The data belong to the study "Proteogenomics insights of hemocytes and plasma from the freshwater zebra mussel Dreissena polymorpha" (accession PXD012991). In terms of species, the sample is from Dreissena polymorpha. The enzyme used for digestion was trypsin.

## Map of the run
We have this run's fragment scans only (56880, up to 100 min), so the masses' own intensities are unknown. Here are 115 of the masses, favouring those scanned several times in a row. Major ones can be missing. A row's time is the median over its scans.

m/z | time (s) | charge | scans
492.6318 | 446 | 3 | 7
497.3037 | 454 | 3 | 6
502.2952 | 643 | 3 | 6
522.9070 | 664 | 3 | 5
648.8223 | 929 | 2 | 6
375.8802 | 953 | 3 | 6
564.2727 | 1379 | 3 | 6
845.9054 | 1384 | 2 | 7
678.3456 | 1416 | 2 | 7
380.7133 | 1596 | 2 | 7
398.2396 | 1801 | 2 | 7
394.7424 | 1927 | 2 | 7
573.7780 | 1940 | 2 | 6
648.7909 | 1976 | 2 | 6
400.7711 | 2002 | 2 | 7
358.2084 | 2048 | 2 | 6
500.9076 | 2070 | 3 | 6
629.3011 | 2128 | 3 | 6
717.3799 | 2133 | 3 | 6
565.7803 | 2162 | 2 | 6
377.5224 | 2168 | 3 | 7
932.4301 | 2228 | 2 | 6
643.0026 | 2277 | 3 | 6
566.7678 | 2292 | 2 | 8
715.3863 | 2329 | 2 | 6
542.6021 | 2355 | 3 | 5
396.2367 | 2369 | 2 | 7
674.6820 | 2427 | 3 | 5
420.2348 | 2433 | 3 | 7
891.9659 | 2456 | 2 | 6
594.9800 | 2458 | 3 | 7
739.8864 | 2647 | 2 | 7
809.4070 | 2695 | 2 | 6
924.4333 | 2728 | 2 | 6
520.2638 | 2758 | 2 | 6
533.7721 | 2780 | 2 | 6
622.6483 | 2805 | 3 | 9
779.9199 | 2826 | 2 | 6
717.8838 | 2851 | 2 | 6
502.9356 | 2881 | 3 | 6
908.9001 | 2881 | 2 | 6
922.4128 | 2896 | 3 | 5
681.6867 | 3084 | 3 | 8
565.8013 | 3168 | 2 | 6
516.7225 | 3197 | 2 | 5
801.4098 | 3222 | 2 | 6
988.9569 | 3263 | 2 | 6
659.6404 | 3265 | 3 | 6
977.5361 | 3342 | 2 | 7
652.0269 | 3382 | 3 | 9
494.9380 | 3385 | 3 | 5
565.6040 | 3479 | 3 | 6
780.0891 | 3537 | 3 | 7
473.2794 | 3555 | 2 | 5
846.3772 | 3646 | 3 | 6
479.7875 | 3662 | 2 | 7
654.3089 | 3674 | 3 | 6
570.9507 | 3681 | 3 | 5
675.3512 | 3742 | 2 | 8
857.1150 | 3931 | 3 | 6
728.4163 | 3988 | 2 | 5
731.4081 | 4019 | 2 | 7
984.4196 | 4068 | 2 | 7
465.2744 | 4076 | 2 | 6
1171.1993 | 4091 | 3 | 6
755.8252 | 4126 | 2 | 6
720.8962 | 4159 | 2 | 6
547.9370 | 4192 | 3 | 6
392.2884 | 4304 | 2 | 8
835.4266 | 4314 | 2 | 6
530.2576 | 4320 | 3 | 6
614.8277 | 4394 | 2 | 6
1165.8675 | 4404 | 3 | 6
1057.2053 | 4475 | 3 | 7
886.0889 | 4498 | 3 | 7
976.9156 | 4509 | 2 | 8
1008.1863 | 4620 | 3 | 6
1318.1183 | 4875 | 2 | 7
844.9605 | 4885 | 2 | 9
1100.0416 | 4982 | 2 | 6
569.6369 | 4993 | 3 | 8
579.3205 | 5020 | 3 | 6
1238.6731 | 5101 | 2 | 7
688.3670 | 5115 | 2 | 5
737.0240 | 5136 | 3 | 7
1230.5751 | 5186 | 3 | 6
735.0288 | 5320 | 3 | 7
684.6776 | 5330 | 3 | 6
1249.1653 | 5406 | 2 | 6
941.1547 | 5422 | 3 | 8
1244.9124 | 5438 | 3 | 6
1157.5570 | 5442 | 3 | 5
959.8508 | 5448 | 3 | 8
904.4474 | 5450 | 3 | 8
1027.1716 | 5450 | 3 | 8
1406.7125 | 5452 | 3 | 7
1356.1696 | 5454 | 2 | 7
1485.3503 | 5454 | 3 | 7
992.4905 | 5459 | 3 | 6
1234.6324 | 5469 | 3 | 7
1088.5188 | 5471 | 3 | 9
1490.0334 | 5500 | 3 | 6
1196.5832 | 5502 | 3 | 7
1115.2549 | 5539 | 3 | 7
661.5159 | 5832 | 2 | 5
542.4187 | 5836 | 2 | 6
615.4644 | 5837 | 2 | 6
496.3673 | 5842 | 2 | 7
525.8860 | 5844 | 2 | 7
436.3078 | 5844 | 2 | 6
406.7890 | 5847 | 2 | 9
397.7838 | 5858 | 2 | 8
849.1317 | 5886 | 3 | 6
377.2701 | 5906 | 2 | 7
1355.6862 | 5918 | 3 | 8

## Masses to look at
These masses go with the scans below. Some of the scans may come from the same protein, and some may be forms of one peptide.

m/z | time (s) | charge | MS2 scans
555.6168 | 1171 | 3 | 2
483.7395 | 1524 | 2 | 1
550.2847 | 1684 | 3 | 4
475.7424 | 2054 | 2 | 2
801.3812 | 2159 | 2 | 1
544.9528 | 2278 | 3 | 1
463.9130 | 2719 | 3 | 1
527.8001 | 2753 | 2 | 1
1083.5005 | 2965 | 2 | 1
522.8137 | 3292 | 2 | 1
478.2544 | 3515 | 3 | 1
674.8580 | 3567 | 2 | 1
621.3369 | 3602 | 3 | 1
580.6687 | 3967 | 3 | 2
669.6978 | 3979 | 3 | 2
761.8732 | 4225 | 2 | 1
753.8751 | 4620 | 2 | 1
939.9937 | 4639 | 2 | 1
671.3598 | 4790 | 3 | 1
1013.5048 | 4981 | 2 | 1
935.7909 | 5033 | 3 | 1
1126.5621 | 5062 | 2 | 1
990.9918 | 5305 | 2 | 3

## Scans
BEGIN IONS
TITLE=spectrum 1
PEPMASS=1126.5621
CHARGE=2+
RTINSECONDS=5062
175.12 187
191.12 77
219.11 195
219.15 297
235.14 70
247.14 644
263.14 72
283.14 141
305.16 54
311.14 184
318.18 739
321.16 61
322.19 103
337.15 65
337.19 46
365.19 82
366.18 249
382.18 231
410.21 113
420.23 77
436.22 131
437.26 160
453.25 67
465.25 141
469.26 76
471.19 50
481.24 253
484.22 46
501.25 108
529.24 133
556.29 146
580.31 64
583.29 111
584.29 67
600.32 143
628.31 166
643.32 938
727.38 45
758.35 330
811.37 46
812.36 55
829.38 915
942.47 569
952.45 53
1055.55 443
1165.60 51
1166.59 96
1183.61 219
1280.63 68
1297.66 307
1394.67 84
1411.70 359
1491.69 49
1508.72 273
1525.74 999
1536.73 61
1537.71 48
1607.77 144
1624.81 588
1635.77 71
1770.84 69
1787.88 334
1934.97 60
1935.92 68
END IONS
Potential peptides: {"VFAFYVNNNQLIADSSFFR": "very high, 99%"}
Protein: Uncharacterized protein (DPMN_187041, A0A9D4I8P9)
Ions assigned: y13 at 1525.74, y5 at 643.32, y7 at 829.38, b3 at 318.18, b2 at 247.14, y14 at 1624.81, y8 at 942.47, y9 at 1055.55, y12 at 1411.70, y15 at 1787.88, y6 at 758.35, y11 at 1297.66, a2 at 219.15, y13-NH3 at 1508.72, AFYV internal at 481.24, FAF internal at 366.18, AFY internal at 382.18, y10 at 1183.61, FA internal at 219.11, y1 at 175.12, FY internal at 311.14, b5 at 628.31, a4 at 437.26, y4 at 556.29, y14-NH3 at 1607.77, a5 at 600.32, FY-CO internal at 283.14, b4 at 465.25, FAFY internal at 529.24, FYV internal at 410.21, y2 at 322.19, y10-NH3 at 1166.59, y12-NH3 at 1394.67, FA-CO internal at 191.12, y3 at 469.26, YV internal at 263.14, YV-CO internal at 235.14, y15-NH3 at 1770.84, y11-NH3 at 1280.63, y7-NH3 at 812.36, y2-NH3 at 305.16, y10-H2O at 1165.60, NNNQ internal at 471.19, y7-H2O at 811.37, b6 at 727.38

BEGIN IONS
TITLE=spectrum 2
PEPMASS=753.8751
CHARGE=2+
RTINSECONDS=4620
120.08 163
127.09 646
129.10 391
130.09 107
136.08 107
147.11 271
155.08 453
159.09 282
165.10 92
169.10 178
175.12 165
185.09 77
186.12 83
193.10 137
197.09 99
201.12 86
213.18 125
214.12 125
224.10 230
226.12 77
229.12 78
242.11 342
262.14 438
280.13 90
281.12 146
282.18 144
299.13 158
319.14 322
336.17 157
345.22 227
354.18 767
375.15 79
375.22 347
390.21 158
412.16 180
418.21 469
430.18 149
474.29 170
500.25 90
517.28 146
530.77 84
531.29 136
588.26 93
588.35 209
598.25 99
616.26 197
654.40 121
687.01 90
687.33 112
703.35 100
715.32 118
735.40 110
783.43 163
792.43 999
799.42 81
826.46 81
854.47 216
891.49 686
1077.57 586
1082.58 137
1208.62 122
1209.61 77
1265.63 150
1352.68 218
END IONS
Potential peptides: {"GPSGMWVGFNVIDK": "very high, 99%"}
Protein: Uncharacterized protein (DPMN_187041, A0A9D4I8P9)
Ions assigned: y7 at 792.43, y8 at 891.49, a2 at 127.09, y9 at 1077.57, VGFN internal at 418.21, b2 at 155.08, y2 at 262.14, y1-H2O at 129.10, y3 at 375.22, b3 at 242.11, GFN internal at 319.14, immonium W at 159.09, y1 at 147.11, b3-H2O at 224.10, y12 at 1352.68, b6 at 616.26, b5-H2O at 412.16, y4 at 474.29, immonium F at 120.08, b4 at 299.13, y11 at 1265.63, b5 at 430.18, b4-H2O at 281.12, a3 at 214.12, y10 at 1208.62, b7 at 715.32, a7 at 687.33, y6 at 735.40, y1-NH3 at 130.09, b6-H2O at 598.25, ID-CO internal at 201.12, y9-NH3++ at 530.77, GMW internal at 375.15, ID internal at 229.12, PS internal at 185.09

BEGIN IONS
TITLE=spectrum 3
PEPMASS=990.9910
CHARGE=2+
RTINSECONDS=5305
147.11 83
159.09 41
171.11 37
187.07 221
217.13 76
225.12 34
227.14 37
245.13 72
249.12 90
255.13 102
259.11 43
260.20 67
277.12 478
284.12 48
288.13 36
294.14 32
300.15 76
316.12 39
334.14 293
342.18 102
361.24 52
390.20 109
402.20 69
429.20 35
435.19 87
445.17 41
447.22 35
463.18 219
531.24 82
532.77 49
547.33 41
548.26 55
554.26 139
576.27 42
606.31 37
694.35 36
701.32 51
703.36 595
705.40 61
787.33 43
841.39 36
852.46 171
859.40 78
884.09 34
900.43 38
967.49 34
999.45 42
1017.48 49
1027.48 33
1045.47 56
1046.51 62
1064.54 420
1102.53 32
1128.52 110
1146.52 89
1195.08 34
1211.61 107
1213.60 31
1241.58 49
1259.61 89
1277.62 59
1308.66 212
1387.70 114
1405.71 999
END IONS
Potential peptides: {"GEFELPPFPDFGTWTIK": "very high, 99%"}
Protein: Uncharacterized protein (DPMN_187041, A0A9D4I8P9)
Ions assigned: y12 at 1405.71, y12++ at 703.36, EF internal at 277.12, y9 at 1064.54, b3 at 334.14, b2 at 187.07, b4 at 463.18, y11 at 1308.66, y7 at 852.46, PPFPD internal at 554.26, y12-H2O at 1387.70, FEL internal at 390.20, y10 at 1211.61, PPF internal at 342.18, EF-CO internal at 249.12, a4 at 435.19, y1 at 147.11, PF-CO internal at 217.13, PF internal at 245.13, y2 at 260.20, y6 at 705.40, y3 at 361.24, y9++ at 532.77, EF-H2O internal at 259.11, b4-H2O at 445.17, immonium W at 159.09, y4 at 547.33, y10++ at 606.31, y12-H2O++ at 694.35, TW internal at 288.13, y8 at 967.49

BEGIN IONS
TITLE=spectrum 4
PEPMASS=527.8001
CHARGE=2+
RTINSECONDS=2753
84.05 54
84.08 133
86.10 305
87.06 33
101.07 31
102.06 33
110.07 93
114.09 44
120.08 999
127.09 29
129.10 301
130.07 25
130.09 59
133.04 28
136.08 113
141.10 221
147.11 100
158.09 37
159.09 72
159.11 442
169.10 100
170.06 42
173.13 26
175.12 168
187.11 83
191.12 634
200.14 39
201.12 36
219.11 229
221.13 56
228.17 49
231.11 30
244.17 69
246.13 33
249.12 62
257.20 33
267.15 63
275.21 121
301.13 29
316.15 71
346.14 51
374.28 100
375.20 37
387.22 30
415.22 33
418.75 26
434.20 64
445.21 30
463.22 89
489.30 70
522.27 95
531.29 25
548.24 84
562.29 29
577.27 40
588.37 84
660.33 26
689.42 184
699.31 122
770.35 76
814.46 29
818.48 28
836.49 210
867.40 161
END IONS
Potential peptides: {"AFFTVDVKK": "very high, 99%"}
Protein: Uncharacterized protein (DPMN_187041, A0A9D4I8P9)
Ions assigned: immonium F at 120.08, a2 at 191.12, y1-H2O at 129.10, b2 at 219.11, y7 at 836.49, y6 at 689.42, immonium K-NH3 at 84.08, y2 at 275.21, y1 at 147.11, y3 at 374.28, FTVD internal at 463.22, y5 at 588.37, TVD internal at 316.15, y4 at 489.30, FT internal at 249.12, y1-NH3 at 130.09, FT-CO internal at 221.13, VK internal at 228.17, TV internal at 201.12, TVDV internal at 415.22, y2-H2O at 257.20, FT-H2O internal at 231.11, y7-H2O at 818.48, y7++ at 418.75, TV-CO internal at 173.13

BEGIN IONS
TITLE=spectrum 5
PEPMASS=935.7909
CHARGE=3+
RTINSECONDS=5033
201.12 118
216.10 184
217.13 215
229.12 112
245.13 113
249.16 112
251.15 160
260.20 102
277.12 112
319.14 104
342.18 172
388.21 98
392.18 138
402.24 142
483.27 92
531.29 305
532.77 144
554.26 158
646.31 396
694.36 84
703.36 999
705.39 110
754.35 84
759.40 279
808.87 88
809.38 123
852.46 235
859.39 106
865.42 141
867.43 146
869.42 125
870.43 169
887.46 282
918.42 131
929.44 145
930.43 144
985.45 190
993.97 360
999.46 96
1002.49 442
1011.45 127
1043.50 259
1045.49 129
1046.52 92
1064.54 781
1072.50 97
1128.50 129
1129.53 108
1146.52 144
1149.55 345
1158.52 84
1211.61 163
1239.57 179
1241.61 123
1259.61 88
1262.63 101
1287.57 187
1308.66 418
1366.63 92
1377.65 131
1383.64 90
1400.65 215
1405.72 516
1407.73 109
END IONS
Relative to scan 3, this peptide measures about 824.38 Da heavier. Recurring here: that scan's y6, y7, y9, y9++, y10, y11, y12 and y12++. Moved by the same mass: that scan's b2 to 1011.45 (b9 here), b3 to 1158.52 (b10 here), b4 to 1287.57 (b11 here).
Potential peptides: {"SQNGFYKGEFELPPFPDFGTWTIK": "high, 90%"}
Protein: Uncharacterized protein (DPMN_187041, A0A9D4I8P9)
Ions assigned: y12++ at 703.36, y9 at 1064.54, y12 at 1405.72, y11 at 1308.66, y11-NH3++ at 646.31, y7 at 852.46, PF-CO internal at 217.13, b12 at 1400.65, b11 at 1287.57, b2 at 216.10, PPF internal at 342.18, y10 at 1211.61, PPFPD internal at 554.26, y9++ at 532.77, b9 at 1011.45, PF internal at 245.13, EF internal at 277.12, y6 at 705.39, NGF internal at 319.14, y2 at 260.20, y12-H2O++ at 694.36, b10 at 1158.52

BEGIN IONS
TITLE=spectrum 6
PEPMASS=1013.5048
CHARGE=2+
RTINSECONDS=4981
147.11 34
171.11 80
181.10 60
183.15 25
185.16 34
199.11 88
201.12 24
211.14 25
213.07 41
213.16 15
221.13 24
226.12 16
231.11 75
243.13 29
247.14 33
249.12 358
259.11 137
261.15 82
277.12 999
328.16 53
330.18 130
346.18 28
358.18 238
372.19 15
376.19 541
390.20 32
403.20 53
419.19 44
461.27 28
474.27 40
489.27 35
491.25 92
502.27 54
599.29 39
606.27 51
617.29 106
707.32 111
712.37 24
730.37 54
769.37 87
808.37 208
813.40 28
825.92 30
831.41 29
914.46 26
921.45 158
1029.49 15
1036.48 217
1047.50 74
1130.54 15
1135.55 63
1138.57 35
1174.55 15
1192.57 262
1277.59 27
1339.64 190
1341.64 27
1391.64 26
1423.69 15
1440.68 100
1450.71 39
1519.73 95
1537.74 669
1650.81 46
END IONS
Potential peptides: {"EFVLPTFGVDITTDTENK": "very high, 99%"}
Protein: Uncharacterized protein (DPMN_187041, A0A9D4I8P9)
Ions assigned: b2 at 277.12, y14 at 1537.74, b3 at 376.19, a2 at 249.12, y11 at 1192.57, b3-H2O at 358.18, y9 at 1036.48, y7 at 808.37, y12 at 1339.64, y8 at 921.45, b2-H2O at 259.11, y6 at 707.32, PTFGVD internal at 617.29, y13 at 1440.68, y14-H2O at 1519.73, y4 at 491.25, PT internal at 199.11, y14++ at 769.37, y2 at 261.15, PT-CO internal at 171.11, y10 at 1135.55, PT-H2O internal at 181.10, PTFG internal at 403.20, PTF-H2O internal at 328.16, y5 at 606.27, y15 at 1650.81, FGVD internal at 419.19, b4 at 489.27, VL-CO internal at 185.16, y1 at 147.11, FV internal at 247.14, y3 at 390.20, y15++ at 825.92, a4 at 461.27, PTF internal at 346.18, LP-CO internal at 183.15, LP internal at 211.14, VL internal at 213.16, y3-H2O at 372.19

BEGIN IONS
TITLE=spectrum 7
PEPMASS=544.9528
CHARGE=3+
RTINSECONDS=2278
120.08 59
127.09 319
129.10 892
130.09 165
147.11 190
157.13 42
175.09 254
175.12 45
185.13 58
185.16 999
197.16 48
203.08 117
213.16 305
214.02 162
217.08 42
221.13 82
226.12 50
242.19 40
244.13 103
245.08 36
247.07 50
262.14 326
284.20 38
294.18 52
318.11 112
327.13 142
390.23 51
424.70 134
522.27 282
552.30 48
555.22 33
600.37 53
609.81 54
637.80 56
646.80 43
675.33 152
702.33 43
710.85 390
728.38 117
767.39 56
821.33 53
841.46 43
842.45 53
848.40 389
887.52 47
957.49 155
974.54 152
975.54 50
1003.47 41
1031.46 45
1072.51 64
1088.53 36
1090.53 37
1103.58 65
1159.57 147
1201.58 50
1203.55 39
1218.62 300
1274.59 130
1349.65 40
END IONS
Potential peptides: {"VLAMDESMRPIKDK": "very high, 99%"}
Protein: Uncharacterized protein (DPMN_187041, A0A9D4I8P9)
Ions assigned: a2 at 185.16, y1-H2O at 129.10, y12++ at 710.85, y2 at 262.14, b2 at 213.16, y10 at 1218.62, AM-CO internal at 175.09, y1 at 147.11, y1-NH3 at 130.09, y8 at 974.54, y11++ at 675.33, AM internal at 203.08, AMD internal at 318.11, y2-H2O at 244.13, y9 at 1103.58, LA internal at 185.13, y13++ at 767.39, y10++ at 609.81, y5 at 600.37, y3 at 390.23, y10-NH3 at 1201.58, MD internal at 247.07, y9++ at 552.30, y7 at 887.52, y12-NH3++ at 702.33, ES internal at 217.08, LA-CO internal at 157.13, y11 at 1349.65, IK internal at 242.19, b3 at 284.20, DE internal at 245.08

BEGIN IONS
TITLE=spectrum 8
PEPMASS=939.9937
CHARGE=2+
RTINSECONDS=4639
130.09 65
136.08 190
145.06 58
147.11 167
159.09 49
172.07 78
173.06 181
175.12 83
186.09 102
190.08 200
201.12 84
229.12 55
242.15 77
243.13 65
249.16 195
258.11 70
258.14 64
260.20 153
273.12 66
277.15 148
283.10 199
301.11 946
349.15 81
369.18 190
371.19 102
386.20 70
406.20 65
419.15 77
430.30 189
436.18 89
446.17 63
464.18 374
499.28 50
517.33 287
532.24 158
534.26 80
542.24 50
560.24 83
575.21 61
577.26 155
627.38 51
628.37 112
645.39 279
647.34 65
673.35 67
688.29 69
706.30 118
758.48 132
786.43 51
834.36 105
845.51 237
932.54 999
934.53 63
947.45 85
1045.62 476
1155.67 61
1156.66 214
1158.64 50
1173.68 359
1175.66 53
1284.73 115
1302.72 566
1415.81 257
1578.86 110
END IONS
Potential peptides: {"DGQYLEQISSIQSGIIK": "very high, 99%"}
Protein: Uncharacterized protein (DPMN_187041, A0A9D4I8P9)
Ions assigned: y9 at 932.54, b3 at 301.11, y12 at 1302.72, y10 at 1045.62, b4 at 464.18, y11 at 1173.68, y5 at 517.33, y6 at 645.39, y13 at 1415.81, y8 at 845.51, y11-NH3 at 1156.66, b3-H2O at 283.10, YL-CO internal at 249.16, immonium Y at 136.08, y4 at 430.30, b2 at 173.06, y1 at 147.11, b5 at 577.26, y2 at 260.20, YL internal at 277.15, y7 at 758.48, b6 at 706.30, y12-H2O at 1284.73, y6-NH3 at 628.37, y14 at 1578.86, b7 at 834.36, GQ internal at 186.09, a4 at 436.18, b8 at 947.45, IS internal at 201.12, b5-NH3 at 560.24, GQY internal at 349.15, QYLE internal at 534.26, QI internal at 242.15, EQ internal at 258.11, IQSG internal at 386.20, b6-H2O at 688.29, a3 at 273.12, LE internal at 243.13, y1-NH3 at 130.09, YLE internal at 406.20, SGI internal at 258.14, b4-H2O at 446.17, y11-H2O at 1155.67, a2 at 145.06, y6-H2O at 627.38

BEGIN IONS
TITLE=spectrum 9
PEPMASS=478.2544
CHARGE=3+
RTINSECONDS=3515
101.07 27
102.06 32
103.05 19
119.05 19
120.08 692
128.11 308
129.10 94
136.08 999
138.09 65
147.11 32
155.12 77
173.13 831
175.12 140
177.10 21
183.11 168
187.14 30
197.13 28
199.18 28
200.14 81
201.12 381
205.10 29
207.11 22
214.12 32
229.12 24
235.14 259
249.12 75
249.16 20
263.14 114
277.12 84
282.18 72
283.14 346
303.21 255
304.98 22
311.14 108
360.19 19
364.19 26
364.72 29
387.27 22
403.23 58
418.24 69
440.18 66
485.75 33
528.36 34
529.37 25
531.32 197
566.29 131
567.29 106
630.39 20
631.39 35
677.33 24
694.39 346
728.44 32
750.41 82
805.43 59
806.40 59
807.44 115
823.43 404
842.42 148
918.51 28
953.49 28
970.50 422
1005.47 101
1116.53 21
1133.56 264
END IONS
Potential peptides: {"VTVYFEYLDRK": "very high, 99%"}
Protein: Uncharacterized protein (DPMN_187041, A0A9D4I8P9)
Ions assigned: immonium Y at 136.08, a2 at 173.13, immonium F at 120.08, y7 at 970.50, y6 at 823.43, b2 at 201.12, y5 at 694.39, YF-CO internal at 283.14, y8 at 1133.56, VY-CO internal at 235.14, y2 at 303.21, y4 at 531.32, b2-H2O at 183.11, VY internal at 263.14, YF internal at 311.14, y8++ at 567.29, y1-H2O at 129.10, FE internal at 277.12, FE-CO internal at 249.12, b3-H2O at 282.18, y3 at 418.24, YFE internal at 440.18, y6-NH3 at 806.40, y6-H2O at 805.43, y7++ at 485.75, immonium E at 102.06, y1 at 147.11, TVY internal at 364.19, LD internal at 229.12, y8-NH3 at 1116.53

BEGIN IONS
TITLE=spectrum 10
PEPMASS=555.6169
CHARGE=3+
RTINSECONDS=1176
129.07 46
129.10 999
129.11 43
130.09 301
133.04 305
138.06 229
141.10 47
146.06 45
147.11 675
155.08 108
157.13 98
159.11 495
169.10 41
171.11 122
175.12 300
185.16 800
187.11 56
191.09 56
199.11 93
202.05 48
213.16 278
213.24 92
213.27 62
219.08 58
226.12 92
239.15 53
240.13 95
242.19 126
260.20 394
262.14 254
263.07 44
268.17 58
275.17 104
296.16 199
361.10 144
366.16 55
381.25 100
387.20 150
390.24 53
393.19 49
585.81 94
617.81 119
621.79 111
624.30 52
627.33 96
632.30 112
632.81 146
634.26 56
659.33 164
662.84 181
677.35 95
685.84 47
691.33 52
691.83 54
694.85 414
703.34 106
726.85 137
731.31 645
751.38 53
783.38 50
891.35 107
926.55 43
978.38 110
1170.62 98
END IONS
Against scan 7, the neutral mass is about 31.99 Da heavier. The peaks in common include that scan's b2, y1, y2 and y3. Moved by the same mass, divided by the ion's charge: scan 7's y11++ to 691.33, y12++ to 726.85, y13++ to 783.38.
Potential peptides: {"VLAM(ox)DESM(ox)RPIKDK": "very high, 99%"}
Protein: Uncharacterized protein (DPMN_187041, A0A9D4I8P9)
Ions assigned: y1-H2O at 129.10, a2 at 185.16, y1 at 147.11, y12-CH4SO++ at 694.85, y1-NH3 at 130.09, b2 at 213.16, y2 at 262.14, y11-CH4SO++ at 659.33, y12++ at 726.85, y10++ at 617.81, b8-H2O at 891.35, y10-CH4SO at 1170.62, y10-CH4SO++ at 585.81, y3-NH3++ at 187.11, y11++ iso1 at 691.83, y3 at 390.24, y11++ at 691.33, y13++ at 783.38, y8-CH4SO at 926.55, immonium R at 129.11

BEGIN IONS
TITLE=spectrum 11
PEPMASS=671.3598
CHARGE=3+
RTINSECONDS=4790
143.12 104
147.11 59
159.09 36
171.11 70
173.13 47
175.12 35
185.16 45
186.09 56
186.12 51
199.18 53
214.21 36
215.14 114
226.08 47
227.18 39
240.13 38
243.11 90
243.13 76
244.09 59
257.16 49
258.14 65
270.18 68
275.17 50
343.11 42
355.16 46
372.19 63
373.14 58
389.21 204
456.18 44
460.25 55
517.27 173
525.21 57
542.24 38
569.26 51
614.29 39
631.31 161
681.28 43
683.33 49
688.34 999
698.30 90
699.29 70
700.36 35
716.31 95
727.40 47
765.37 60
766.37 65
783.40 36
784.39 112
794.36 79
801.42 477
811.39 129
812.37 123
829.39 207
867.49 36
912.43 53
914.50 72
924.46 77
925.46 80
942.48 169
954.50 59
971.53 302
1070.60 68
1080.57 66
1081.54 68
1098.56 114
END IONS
Potential peptides: {"LENEETLLVGILGNGANQK": "very high, 99%"}
Protein: Uncharacterized protein (DPMN_187041, A0A9D4I8P9)
Ions assigned: y7 at 688.34, y8 at 801.42, y10 at 971.53, b7 at 829.39, y3 at 389.21, y5 at 517.27, b8 at 942.48, y6 at 631.31, b7-H2O at 811.39, b7-NH3 at 812.37, a2 at 215.14, b10 at 1098.56, y8-NH3 at 784.39, GI-CO internal at 143.12, b6 at 716.31, b6-H2O at 698.30, NQ internal at 243.11, b8-NH3 at 925.46, b8-H2O at 924.46, b2 at 243.13, GI internal at 171.11, LVG internal at 270.18, b10-NH3 at 1081.54, y11 at 1070.60, b10-H2O at 1080.57, y2-NH3 at 258.14, y3-NH3 at 372.19, y1 at 147.11, y10-NH3 at 954.50, ENE internal at 373.14, AN internal at 186.09, y4 at 460.25, LL-CO internal at 199.18, y2 at 275.17, y2-H2O at 257.16, LL internal at 227.18, y6-NH3 at 614.29

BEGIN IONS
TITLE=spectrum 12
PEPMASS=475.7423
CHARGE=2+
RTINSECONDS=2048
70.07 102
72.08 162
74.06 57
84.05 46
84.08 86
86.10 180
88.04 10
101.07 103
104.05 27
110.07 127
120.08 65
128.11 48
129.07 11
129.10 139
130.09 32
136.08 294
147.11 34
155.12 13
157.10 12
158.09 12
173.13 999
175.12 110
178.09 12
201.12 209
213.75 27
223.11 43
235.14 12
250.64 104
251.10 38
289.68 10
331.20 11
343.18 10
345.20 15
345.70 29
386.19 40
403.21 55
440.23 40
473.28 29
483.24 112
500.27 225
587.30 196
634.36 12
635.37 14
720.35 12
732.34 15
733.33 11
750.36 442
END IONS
Potential peptides: {"TVYSPPMR": "very high, 99%"}
Protein: Uncharacterized protein (DPMN_187041, A0A9D4I8P9)
Ions assigned: a2 at 173.13, y6 at 750.36, immonium Y at 136.08, y4 at 500.27, b2 at 201.12, y5 at 587.30, immonium V at 72.08, y4-NH3 at 483.24, y1 at 175.12, y4++ at 250.64, immonium P at 70.07, a1 at 74.06, y3 at 403.21, YS-CO internal at 223.11, y3-NH3 at 386.19, YS internal at 251.10, immonium M at 104.05, y1-NH3 at 158.09, y6-NH3 at 733.33

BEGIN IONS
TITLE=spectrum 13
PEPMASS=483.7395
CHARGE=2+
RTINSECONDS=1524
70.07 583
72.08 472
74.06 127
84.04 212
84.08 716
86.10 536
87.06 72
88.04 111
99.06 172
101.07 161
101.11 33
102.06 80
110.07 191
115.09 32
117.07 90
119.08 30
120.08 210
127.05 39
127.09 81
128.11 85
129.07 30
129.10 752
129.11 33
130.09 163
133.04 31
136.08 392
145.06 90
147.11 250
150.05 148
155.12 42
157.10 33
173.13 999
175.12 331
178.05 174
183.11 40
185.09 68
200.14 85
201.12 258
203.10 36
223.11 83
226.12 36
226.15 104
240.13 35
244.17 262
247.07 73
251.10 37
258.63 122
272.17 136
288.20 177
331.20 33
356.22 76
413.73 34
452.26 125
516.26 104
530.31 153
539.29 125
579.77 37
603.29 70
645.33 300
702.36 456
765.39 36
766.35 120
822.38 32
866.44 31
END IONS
Against scan 12, the neutral mass is about 15.99 Da heavier. Recurring here: that scan's b2 and y1. Moved by the same mass, divided by the ion's charge: that scan's y4 to 516.26, y4++ to 258.63, y5 to 603.29, y6 to 766.35.
Potential peptides: {"TVYSPPM(ox)R": "very high, 99%"}
Protein: Uncharacterized protein (DPMN_187041, A0A9D4I8P9)
Ions assigned: a2 at 173.13, immonium P at 70.07, immonium V at 72.08, immonium Y at 136.08, y1 at 175.12, b6 at 645.33, b2 at 201.12, a1 at 74.06, y5-CH4SO at 539.29, y4++ at 258.63, y6 at 766.35, y4 at 516.26, y5 at 603.29, b2-H2O at 183.11, immonium R at 129.11

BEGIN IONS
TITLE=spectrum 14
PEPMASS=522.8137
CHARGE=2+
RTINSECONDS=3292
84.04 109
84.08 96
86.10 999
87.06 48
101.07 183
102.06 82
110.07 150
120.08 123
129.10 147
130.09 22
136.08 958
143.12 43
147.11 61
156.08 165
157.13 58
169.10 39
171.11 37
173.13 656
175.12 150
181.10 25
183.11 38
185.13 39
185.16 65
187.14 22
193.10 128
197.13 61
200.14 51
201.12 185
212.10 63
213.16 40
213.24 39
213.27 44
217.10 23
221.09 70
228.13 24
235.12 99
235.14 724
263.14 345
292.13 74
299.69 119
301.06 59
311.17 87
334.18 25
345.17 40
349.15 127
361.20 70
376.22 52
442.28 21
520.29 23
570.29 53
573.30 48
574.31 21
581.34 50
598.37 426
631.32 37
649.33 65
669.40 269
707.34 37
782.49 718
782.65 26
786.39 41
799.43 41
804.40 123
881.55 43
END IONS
Potential peptides: {"YVIAPNVIR": "low, 50%", "YVLAPNVIR": "low, 50%"}
I/L variants: identical fragment masses.
Protein: Uncharacterized protein (DPMN_187041, A0A9D4I8P9)
Ions assigned (first sequence): immonium L/I at 86.10, immonium Y at 136.08, a2 at 235.14, y7 at 782.49, y5 at 598.37, b2 at 263.14, y6 at 669.40, y1 at 175.12, y5++ at 299.69, PNV internal at 311.17, VI-CO internal at 185.16, PN internal at 212.10, IA-CO internal at 157.13, b3 at 376.22, y5-NH3 at 581.34, immonium N at 87.06, y8 at 881.55, VI internal at 213.16, AP internal at 169.10, IA internal at 185.13

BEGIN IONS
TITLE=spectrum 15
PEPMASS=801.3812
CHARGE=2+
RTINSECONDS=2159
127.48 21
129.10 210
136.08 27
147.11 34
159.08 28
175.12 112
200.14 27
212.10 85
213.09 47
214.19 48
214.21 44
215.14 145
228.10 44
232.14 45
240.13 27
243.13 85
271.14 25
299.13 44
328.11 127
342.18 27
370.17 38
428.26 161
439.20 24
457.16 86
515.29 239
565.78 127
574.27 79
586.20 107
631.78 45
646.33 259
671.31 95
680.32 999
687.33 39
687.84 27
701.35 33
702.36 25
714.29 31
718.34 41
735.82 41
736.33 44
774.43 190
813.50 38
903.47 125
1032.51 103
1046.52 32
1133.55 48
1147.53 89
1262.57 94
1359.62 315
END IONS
Potential peptides: {"LEPDDEEKMSPVGR": "very high, 99%"}
Protein: Uncharacterized protein (DPMN_187041, A0A9D4I8P9)
Ions assigned: y12++ at 680.32, y12 at 1359.62, y6 at 646.33, y5 at 515.29, y7 at 774.43, y4 at 428.26, a2 at 215.14, PDD internal at 328.11, y8 at 903.47, y1 at 175.12, PDDEE internal at 586.20, y9 at 1032.51, y12-H2O++ at 671.31, y11 at 1262.57, y10 at 1147.53, EPDD internal at 457.16, b2 at 243.13, y10++ at 574.27, PD internal at 213.09, y2 at 232.14, y13-H2O++ iso1 at 736.33, y13-H2O++ at 735.82, PDDEEK internal at 714.29

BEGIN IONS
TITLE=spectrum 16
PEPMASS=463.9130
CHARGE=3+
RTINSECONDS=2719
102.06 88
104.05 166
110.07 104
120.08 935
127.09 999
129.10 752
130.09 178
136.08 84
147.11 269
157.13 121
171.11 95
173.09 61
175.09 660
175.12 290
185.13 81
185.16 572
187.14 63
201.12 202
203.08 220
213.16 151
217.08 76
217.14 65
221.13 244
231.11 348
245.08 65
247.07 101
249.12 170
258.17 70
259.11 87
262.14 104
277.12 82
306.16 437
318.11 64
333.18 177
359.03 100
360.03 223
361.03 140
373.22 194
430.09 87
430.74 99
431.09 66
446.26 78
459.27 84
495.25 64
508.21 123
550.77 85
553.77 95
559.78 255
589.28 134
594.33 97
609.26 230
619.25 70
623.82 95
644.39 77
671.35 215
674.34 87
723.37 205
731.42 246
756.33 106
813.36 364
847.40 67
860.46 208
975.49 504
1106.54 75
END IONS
Compared with scan 7, the neutral mass is about 243.12 Da lighter. Recurring here: scan 7's b2 and y1. Shifted by that mass, divided by the ion's charge: scan 7's y7 to 644.39 (y5 here), y8 to 731.42 (y6 here), y9 to 860.46 (y7 here), y9++ to 430.74 (y7++ here), y10 to 975.49 (y8 here).
Potential peptides: {"VLAMDESMRPIK": "very high, 99%"}
Protein: Uncharacterized protein (DPMN_187041, A0A9D4I8P9)
Ions assigned: y1-H2O at 129.10, a2 at 185.16, y8 at 975.49, y1 at 147.11, y6 at 731.42, y7 at 860.46, y1-NH3 at 130.09, immonium M at 104.05, b2 at 213.16, y10++ at 589.28, y7++ at 430.74, y9++ at 553.77, immonium E at 102.06, y5 at 644.39, y9 at 1106.54, AMD internal at 318.11

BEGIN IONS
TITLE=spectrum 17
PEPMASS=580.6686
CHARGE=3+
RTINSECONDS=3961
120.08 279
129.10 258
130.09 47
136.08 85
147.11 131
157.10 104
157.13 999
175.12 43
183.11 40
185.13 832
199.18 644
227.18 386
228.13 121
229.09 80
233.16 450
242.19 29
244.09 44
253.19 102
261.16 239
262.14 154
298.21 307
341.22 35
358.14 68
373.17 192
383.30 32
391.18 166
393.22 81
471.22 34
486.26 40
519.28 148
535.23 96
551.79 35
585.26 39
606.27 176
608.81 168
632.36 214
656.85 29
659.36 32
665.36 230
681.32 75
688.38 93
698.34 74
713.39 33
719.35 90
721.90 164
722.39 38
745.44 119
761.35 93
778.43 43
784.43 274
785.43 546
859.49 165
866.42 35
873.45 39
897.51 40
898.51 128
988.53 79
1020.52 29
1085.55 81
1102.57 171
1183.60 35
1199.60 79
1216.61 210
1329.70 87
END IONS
Potential peptides: {"ALLLLNNENILKEDK": "very high, 99%"}
Protein: Uncharacterized protein (DPMN_187041, A0A9D4I8P9)
Ions assigned: a2 at 157.13, b2 at 185.13, LL-CO internal at 199.18, LL internal at 227.18, b3 at 298.21, y1-H2O at 129.10, y11++ at 665.36, y5 at 632.36, y10 at 1216.61, y3-H2O at 373.17, y9 at 1102.57, y10++ at 608.81, y3 at 391.18, y7 at 859.49, y12++ at 721.90, y2 at 262.14, y4 at 519.28, y1 at 147.11, LN internal at 228.13, y6 at 745.44, y11 at 1329.70, y9-NH3 at 1085.55, NN internal at 229.09, y10-NH3 at 1199.60, y8 at 988.53, NNE internal at 358.14, y1-NH3 at 130.09, NE internal at 244.09, y13++ at 778.43, y8-NH3++ at 486.26, LLN internal at 341.22, y9++ at 551.79, LNNE internal at 471.22, y12-NH3++ at 713.39, LK internal at 242.19

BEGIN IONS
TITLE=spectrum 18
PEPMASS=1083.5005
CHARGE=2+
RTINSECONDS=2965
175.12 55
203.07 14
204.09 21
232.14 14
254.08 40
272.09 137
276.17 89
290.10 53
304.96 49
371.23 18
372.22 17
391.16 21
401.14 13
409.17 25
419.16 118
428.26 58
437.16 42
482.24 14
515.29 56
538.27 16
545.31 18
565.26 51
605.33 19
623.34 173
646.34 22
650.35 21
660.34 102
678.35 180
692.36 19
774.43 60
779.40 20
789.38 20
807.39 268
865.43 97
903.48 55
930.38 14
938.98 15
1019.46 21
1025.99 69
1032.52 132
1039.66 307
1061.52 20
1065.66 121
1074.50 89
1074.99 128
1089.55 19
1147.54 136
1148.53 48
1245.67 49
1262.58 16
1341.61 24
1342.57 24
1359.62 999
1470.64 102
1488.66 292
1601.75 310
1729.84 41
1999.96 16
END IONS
Relative to scan 15, this peptide measures about 564.24 Da heavier. Shared peaks include that scan's y5, y6, y7, y8, y9, y10, y11 and y12. Moved by the same mass: that scan's b2 to 807.39 (b7 here).
Potential peptides: {"DSSFKLEPDDEEKMSPVGR": "very high, 99%"}
Protein: Uncharacterized protein (DPMN_187041, A0A9D4I8P9)
Ions assigned: y12 at 1359.62, y14 at 1601.75, y13 at 1488.66, b7 at 807.39, b6 at 678.35, b3-H2O at 272.09, y10 at 1147.54, y9 at 1032.52, p-NH3++ at 1074.99, b4-H2O at 419.16, y13-H2O at 1470.64, b6-H2O at 660.34, y15++ at 865.43, p-H2O++ at 1074.50, FK internal at 276.17, y18++ at 1025.99, y7 at 774.43, y4 at 428.26, y5 at 515.29, y1 at 175.12, y8 at 903.48, b3 at 290.10, b5 at 565.26, b4 at 437.16, y15 at 1729.84, a4 at 409.17, y12-H2O at 1341.61, y6 at 646.34, a6 at 650.35, b9 at 1019.46, a7 at 779.40, b7-H2O at 789.38, KLE internal at 371.23, y11 at 1262.58, b2 at 203.07, y2 at 232.14

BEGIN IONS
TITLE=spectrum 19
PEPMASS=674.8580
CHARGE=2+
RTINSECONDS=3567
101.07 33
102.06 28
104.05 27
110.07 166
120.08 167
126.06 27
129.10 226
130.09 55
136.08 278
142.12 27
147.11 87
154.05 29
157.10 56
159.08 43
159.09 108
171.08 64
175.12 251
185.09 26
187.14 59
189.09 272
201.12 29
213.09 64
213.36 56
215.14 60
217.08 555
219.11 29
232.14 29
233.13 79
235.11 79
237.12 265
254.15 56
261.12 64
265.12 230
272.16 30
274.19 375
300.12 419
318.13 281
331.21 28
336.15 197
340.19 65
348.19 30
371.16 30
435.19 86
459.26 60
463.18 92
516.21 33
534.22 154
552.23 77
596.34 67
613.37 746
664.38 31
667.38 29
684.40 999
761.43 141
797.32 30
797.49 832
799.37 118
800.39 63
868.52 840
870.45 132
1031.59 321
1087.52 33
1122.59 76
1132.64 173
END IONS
Potential peptides: {"SETYAIAPIEVR": "very high, 99%"}
Protein: Uncharacterized protein (DPMN_187041, A0A9D4I8P9)
Ions assigned: y6 at 684.40, y8 at 868.52, y7 at 797.49, y5 at 613.37, b2 at 217.08, b3-H2O at 300.12, y2 at 274.19, y9 at 1031.59, b3 at 318.13, immonium Y at 136.08, a2 at 189.09, TY-CO internal at 237.12, y1 at 175.12, TY internal at 265.12, TYA internal at 336.15, y10 at 1132.64, b5-H2O at 534.22, b4-H2O at 463.18, YA internal at 235.11, b5 at 552.23, y5-NH3 at 596.34, PIE internal at 340.19, YAI internal at 348.19, y6-NH3 at 667.38, immonium E at 102.06

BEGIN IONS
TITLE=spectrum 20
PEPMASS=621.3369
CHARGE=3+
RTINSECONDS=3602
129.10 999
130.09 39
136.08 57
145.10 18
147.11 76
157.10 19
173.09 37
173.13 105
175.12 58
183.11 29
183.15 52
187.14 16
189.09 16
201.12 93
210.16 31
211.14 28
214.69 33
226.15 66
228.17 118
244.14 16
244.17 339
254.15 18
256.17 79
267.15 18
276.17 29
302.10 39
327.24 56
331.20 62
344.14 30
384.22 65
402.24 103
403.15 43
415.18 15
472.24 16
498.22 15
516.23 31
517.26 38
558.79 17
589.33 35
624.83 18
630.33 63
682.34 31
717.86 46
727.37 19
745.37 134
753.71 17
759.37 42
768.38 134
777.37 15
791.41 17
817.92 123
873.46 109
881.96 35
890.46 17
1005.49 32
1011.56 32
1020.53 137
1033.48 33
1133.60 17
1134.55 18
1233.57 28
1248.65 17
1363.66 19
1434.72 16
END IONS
Potential peptides: {"VKVTADDLFKDIDASPK": "very high, 99%"}
Protein: Uncharacterized protein (DPMN_187041, A0A9D4I8P9)
Ions assigned: y1-H2O at 129.10, y2 at 244.17, y9 at 1020.53, y7 at 745.37, y14++ at 768.38, y15++ at 817.92, b2 at 228.17, y8 at 873.46, VT-CO internal at 173.13, y4 at 402.24, VT internal at 201.12, y1 at 147.11, y2-H2O at 226.15, y4-H2O at 384.22, y3 at 331.20, b3 at 327.24, y13++ at 717.86, TADD internal at 403.15, y14-H2O++ at 759.37, y1-NH3 at 130.09, ADD internal at 302.10, y5 at 517.26, TA internal at 173.09, y16++ at 881.96, y12++ at 682.34, b2-H2O at 210.16, DDL internal at 344.14, FK internal at 276.17, VT-H2O internal at 183.11, b2-NH3 at 211.14, y12 at 1363.66, y3-H2O++ at 157.10, y7-H2O at 727.37, y11++ at 624.83, TA-CO internal at 145.10, y10 at 1133.60, y11 at 1248.65, KDID internal at 472.24, y13 at 1434.72, ADDL internal at 415.18

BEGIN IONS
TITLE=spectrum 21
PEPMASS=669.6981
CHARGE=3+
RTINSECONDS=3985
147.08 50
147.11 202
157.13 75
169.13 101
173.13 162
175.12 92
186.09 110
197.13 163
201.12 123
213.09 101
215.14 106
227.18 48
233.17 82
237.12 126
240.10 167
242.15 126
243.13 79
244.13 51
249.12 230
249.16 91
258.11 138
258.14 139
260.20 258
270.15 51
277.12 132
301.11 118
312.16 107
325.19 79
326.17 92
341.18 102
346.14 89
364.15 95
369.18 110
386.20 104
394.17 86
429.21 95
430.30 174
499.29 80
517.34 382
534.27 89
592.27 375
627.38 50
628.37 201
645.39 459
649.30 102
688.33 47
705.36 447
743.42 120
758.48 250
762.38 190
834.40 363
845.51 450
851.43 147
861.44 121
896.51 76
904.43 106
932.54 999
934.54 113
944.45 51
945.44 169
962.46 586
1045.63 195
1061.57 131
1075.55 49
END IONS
Against scan 8, the neutral mass is about 128.10 Da heavier. Recurring here: scan 8's y2, y4, y5, y6, y7, y8, y9 and y10. Shifted by that mass: that scan's b3 to 429.21 (b4 here), b4 to 592.27 (b5 here), b5 to 705.36 (b6 here), b6 to 834.40 (b7 here), b7 to 962.46 (b8 here).
Potential peptides: {"KDGQYLEQISSIQSGIIK": "very high, 99%"}
Protein: Uncharacterized protein (DPMN_187041, A0A9D4I8P9)
Ions assigned: y9 at 932.54, b8 at 962.46, y6 at 645.39, y8 at 845.51, b6 at 705.36, y5 at 517.34, b5 at 592.27, b7 at 834.40, y2 at 260.20, y7 at 758.48, y1 at 147.11, y6-NH3 at 628.37, y10 at 1045.63, y4 at 430.30, b8-NH3 at 945.44, EQ-H2O internal at 240.10, IS-CO internal at 173.13, SGI internal at 258.14, EQ internal at 258.11, QI internal at 242.15, IS internal at 201.12, DGQ internal at 301.11, GQ internal at 186.09, LE-CO internal at 215.14, IQSG internal at 386.20, b4 at 429.21, LE internal at 243.13, b8-H2O at 944.45, b2 at 244.13, y6-H2O at 627.38, b9 at 1075.55, II internal at 227.18, b6-NH3 at 688.33

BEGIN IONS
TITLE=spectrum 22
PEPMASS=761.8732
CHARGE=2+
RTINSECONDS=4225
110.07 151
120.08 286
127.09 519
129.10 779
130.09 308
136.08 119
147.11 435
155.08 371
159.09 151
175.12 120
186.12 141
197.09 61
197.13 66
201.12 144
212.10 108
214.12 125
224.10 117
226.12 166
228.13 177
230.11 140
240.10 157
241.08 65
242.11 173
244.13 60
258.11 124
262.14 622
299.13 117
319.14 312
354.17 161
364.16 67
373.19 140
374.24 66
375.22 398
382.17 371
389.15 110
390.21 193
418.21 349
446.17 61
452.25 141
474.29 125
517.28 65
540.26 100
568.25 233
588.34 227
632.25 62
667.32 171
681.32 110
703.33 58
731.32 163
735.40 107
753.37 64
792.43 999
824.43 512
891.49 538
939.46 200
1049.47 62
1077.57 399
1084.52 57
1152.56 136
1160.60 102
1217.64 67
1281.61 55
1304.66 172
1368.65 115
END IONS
Relative to scan 2, the neutral mass is about 16.00 Da heavier. Recurring here: scan 2's y1, y2, y3, y4, y6, y7, y8 and y9. Moved by the same mass: scan 2's b5 to 446.17, b6 to 632.25, b7 to 731.32.
Potential peptides: {"GPSGM(ox)WVGFNVIDK": "very high, 99%"}
Protein: Uncharacterized protein (DPMN_187041, A0A9D4I8P9)
Ions assigned: y7 at 792.43, y1-H2O at 129.10, y2 at 262.14, y8 at 891.49, a2 at 127.09, y1 at 147.11, y9 at 1077.57, y3 at 375.22, b2 at 155.08, b5-CH4SO at 382.17, VGFN internal at 418.21, GFN internal at 319.14, y1-NH3 at 130.09, immonium F at 120.08, b6-CH4SO at 568.25, y5 at 588.34, b3 at 242.11, y12-CH4SO at 1304.66, b7-CH4SO at 667.32, b7 at 731.32, immonium W at 159.09, y4 at 474.29, a3 at 214.12, b4 at 299.13, b3-H2O at 224.10, PSGM(ox) internal at 389.15, y6 at 735.40, y11-CH4SO at 1217.64, b6 at 632.25, b5 at 446.17, y2-H2O at 244.13, b11-CH4SO at 1084.52

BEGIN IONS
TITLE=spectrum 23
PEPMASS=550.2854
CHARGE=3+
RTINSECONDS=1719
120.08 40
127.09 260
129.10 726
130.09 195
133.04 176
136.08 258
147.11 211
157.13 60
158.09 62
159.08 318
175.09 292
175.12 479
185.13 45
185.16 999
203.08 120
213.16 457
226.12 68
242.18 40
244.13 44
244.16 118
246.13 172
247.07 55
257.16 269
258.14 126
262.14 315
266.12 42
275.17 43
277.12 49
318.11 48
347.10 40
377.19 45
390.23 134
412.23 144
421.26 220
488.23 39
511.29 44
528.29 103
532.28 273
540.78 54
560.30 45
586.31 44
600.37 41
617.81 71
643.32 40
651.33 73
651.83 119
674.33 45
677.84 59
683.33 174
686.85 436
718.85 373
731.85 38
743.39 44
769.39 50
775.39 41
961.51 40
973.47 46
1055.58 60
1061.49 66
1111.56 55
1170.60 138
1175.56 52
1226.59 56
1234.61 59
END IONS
Against scan 10, this peptide measures about 15.99 Da lighter. Shared peaks include scan 10's b2, y1, y2, y3 and y10++. Moved by the same mass, divided by the ion's charge: that scan's y11++ to 683.33, y12++ to 718.85, y13++ to 775.39.
Potential peptides: {"VLAMDESM(ox)RPIKDK": "very high, 99%"}
Protein: Uncharacterized protein (DPMN_187041, A0A9D4I8P9)
Ions assigned: a2 at 185.16, y1-H2O at 129.10, b2 at 213.16, y12-CH4SO++ at 686.85, y12++ at 718.85, y2 at 262.14, y1 at 147.11, y1-NH3 at 130.09, y11++ at 683.33, y10-CH4SO at 1170.60, y3 at 390.23, y9-CH4SO++ at 528.29, y11-CH4SO++ at 651.33, y10++ at 617.81, y9-CH4SO at 1055.58, y10 at 1234.61, AMD internal at 318.11, y9++ at 560.30, y11-H2O++ at 674.33, y2-H2O at 244.13, y13-CH4SO++ at 743.39, y13++ at 775.39, y5 at 600.37
Probable co-eluting peptide: DAC(cam)LKEYEEVHQK, 3+, precursor 550.26. Ions: y2 at 275.17, b3 at 347.10, y3 at 412.23, y4 at 511.29, y8 at 1061.49

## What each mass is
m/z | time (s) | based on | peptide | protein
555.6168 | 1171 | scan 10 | VLAM(ox)DESM(ox)RPIKDK | Uncharacterized protein (A0A9D4I8P9)
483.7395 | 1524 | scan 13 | TVYSPPM(ox)R | Uncharacterized protein (A0A9D4I8P9)
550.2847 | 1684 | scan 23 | VLAMDESM(ox)RPIKDK | Uncharacterized protein (A0A9D4I8P9)
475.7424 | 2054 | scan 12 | TVYSPPMR | Uncharacterized protein (A0A9D4I8P9)
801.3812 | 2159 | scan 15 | LEPDDEEKMSPVGR | Uncharacterized protein (A0A9D4I8P9)
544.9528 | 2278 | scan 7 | VLAMDESMRPIKDK | Uncharacterized protein (A0A9D4I8P9)
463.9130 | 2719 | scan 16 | VLAMDESMRPIK | Uncharacterized protein (A0A9D4I8P9)
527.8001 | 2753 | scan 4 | AFFTVDVKK | Uncharacterized protein (A0A9D4I8P9)
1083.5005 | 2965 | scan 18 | DSSFKLEPDDEEKMSPVGR | Uncharacterized protein (A0A9D4I8P9)
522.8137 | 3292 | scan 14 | YVIAPNVIR (I or L uncertain) | Uncharacterized protein (A0A9D4I8P9)
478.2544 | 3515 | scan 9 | VTVYFEYLDRK | Uncharacterized protein (A0A9D4I8P9)
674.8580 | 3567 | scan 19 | SETYAIAPIEVR | Uncharacterized protein (A0A9D4I8P9)
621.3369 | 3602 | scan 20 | VKVTADDLFKDIDASPK | Uncharacterized protein (A0A9D4I8P9)
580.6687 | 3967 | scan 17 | ALLLLNNENILKEDK | Uncharacterized protein (A0A9D4I8P9)
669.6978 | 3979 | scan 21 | KDGQYLEQISSIQSGIIK | Uncharacterized protein (A0A9D4I8P9)
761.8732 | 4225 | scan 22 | GPSGM(ox)WVGFNVIDK | Uncharacterized protein (A0A9D4I8P9)
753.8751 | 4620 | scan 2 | GPSGMWVGFNVIDK | Uncharacterized protein (A0A9D4I8P9)
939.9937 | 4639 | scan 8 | DGQYLEQISSIQSGIIK | Uncharacterized protein (A0A9D4I8P9)
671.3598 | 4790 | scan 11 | LENEETLLVGILGNGANQK | Uncharacterized protein (A0A9D4I8P9)
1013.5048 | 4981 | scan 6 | EFVLPTFGVDITTDTENK | Uncharacterized protein (A0A9D4I8P9)
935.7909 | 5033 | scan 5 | SQNGFYKGEFELPPFPDFGTWTIK | Uncharacterized protein (A0A9D4I8P9)
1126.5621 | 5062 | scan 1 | VFAFYVNNNQLIADSSFFR | Uncharacterized protein (A0A9D4I8P9)
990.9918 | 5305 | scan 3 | GEFELPPFPDFGTWTIK | Uncharacterized protein (A0A9D4I8P9)

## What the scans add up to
- Scans 1, 2, 3, 4, 5, 6, 7, 8, 9, 10, 11, 12, 13, 14, 15, 16, 17, 18, 19, 20, 21, 22 and 23: 19 peptides of Uncharacterized protein (DPMN_187041, A0A9D4I8P9). These scans cover residues 22-60, 83-99, 150-163, 187-210, 217-246, 304-312, 407-424, 491-536 and 566-594 of its 896 residues.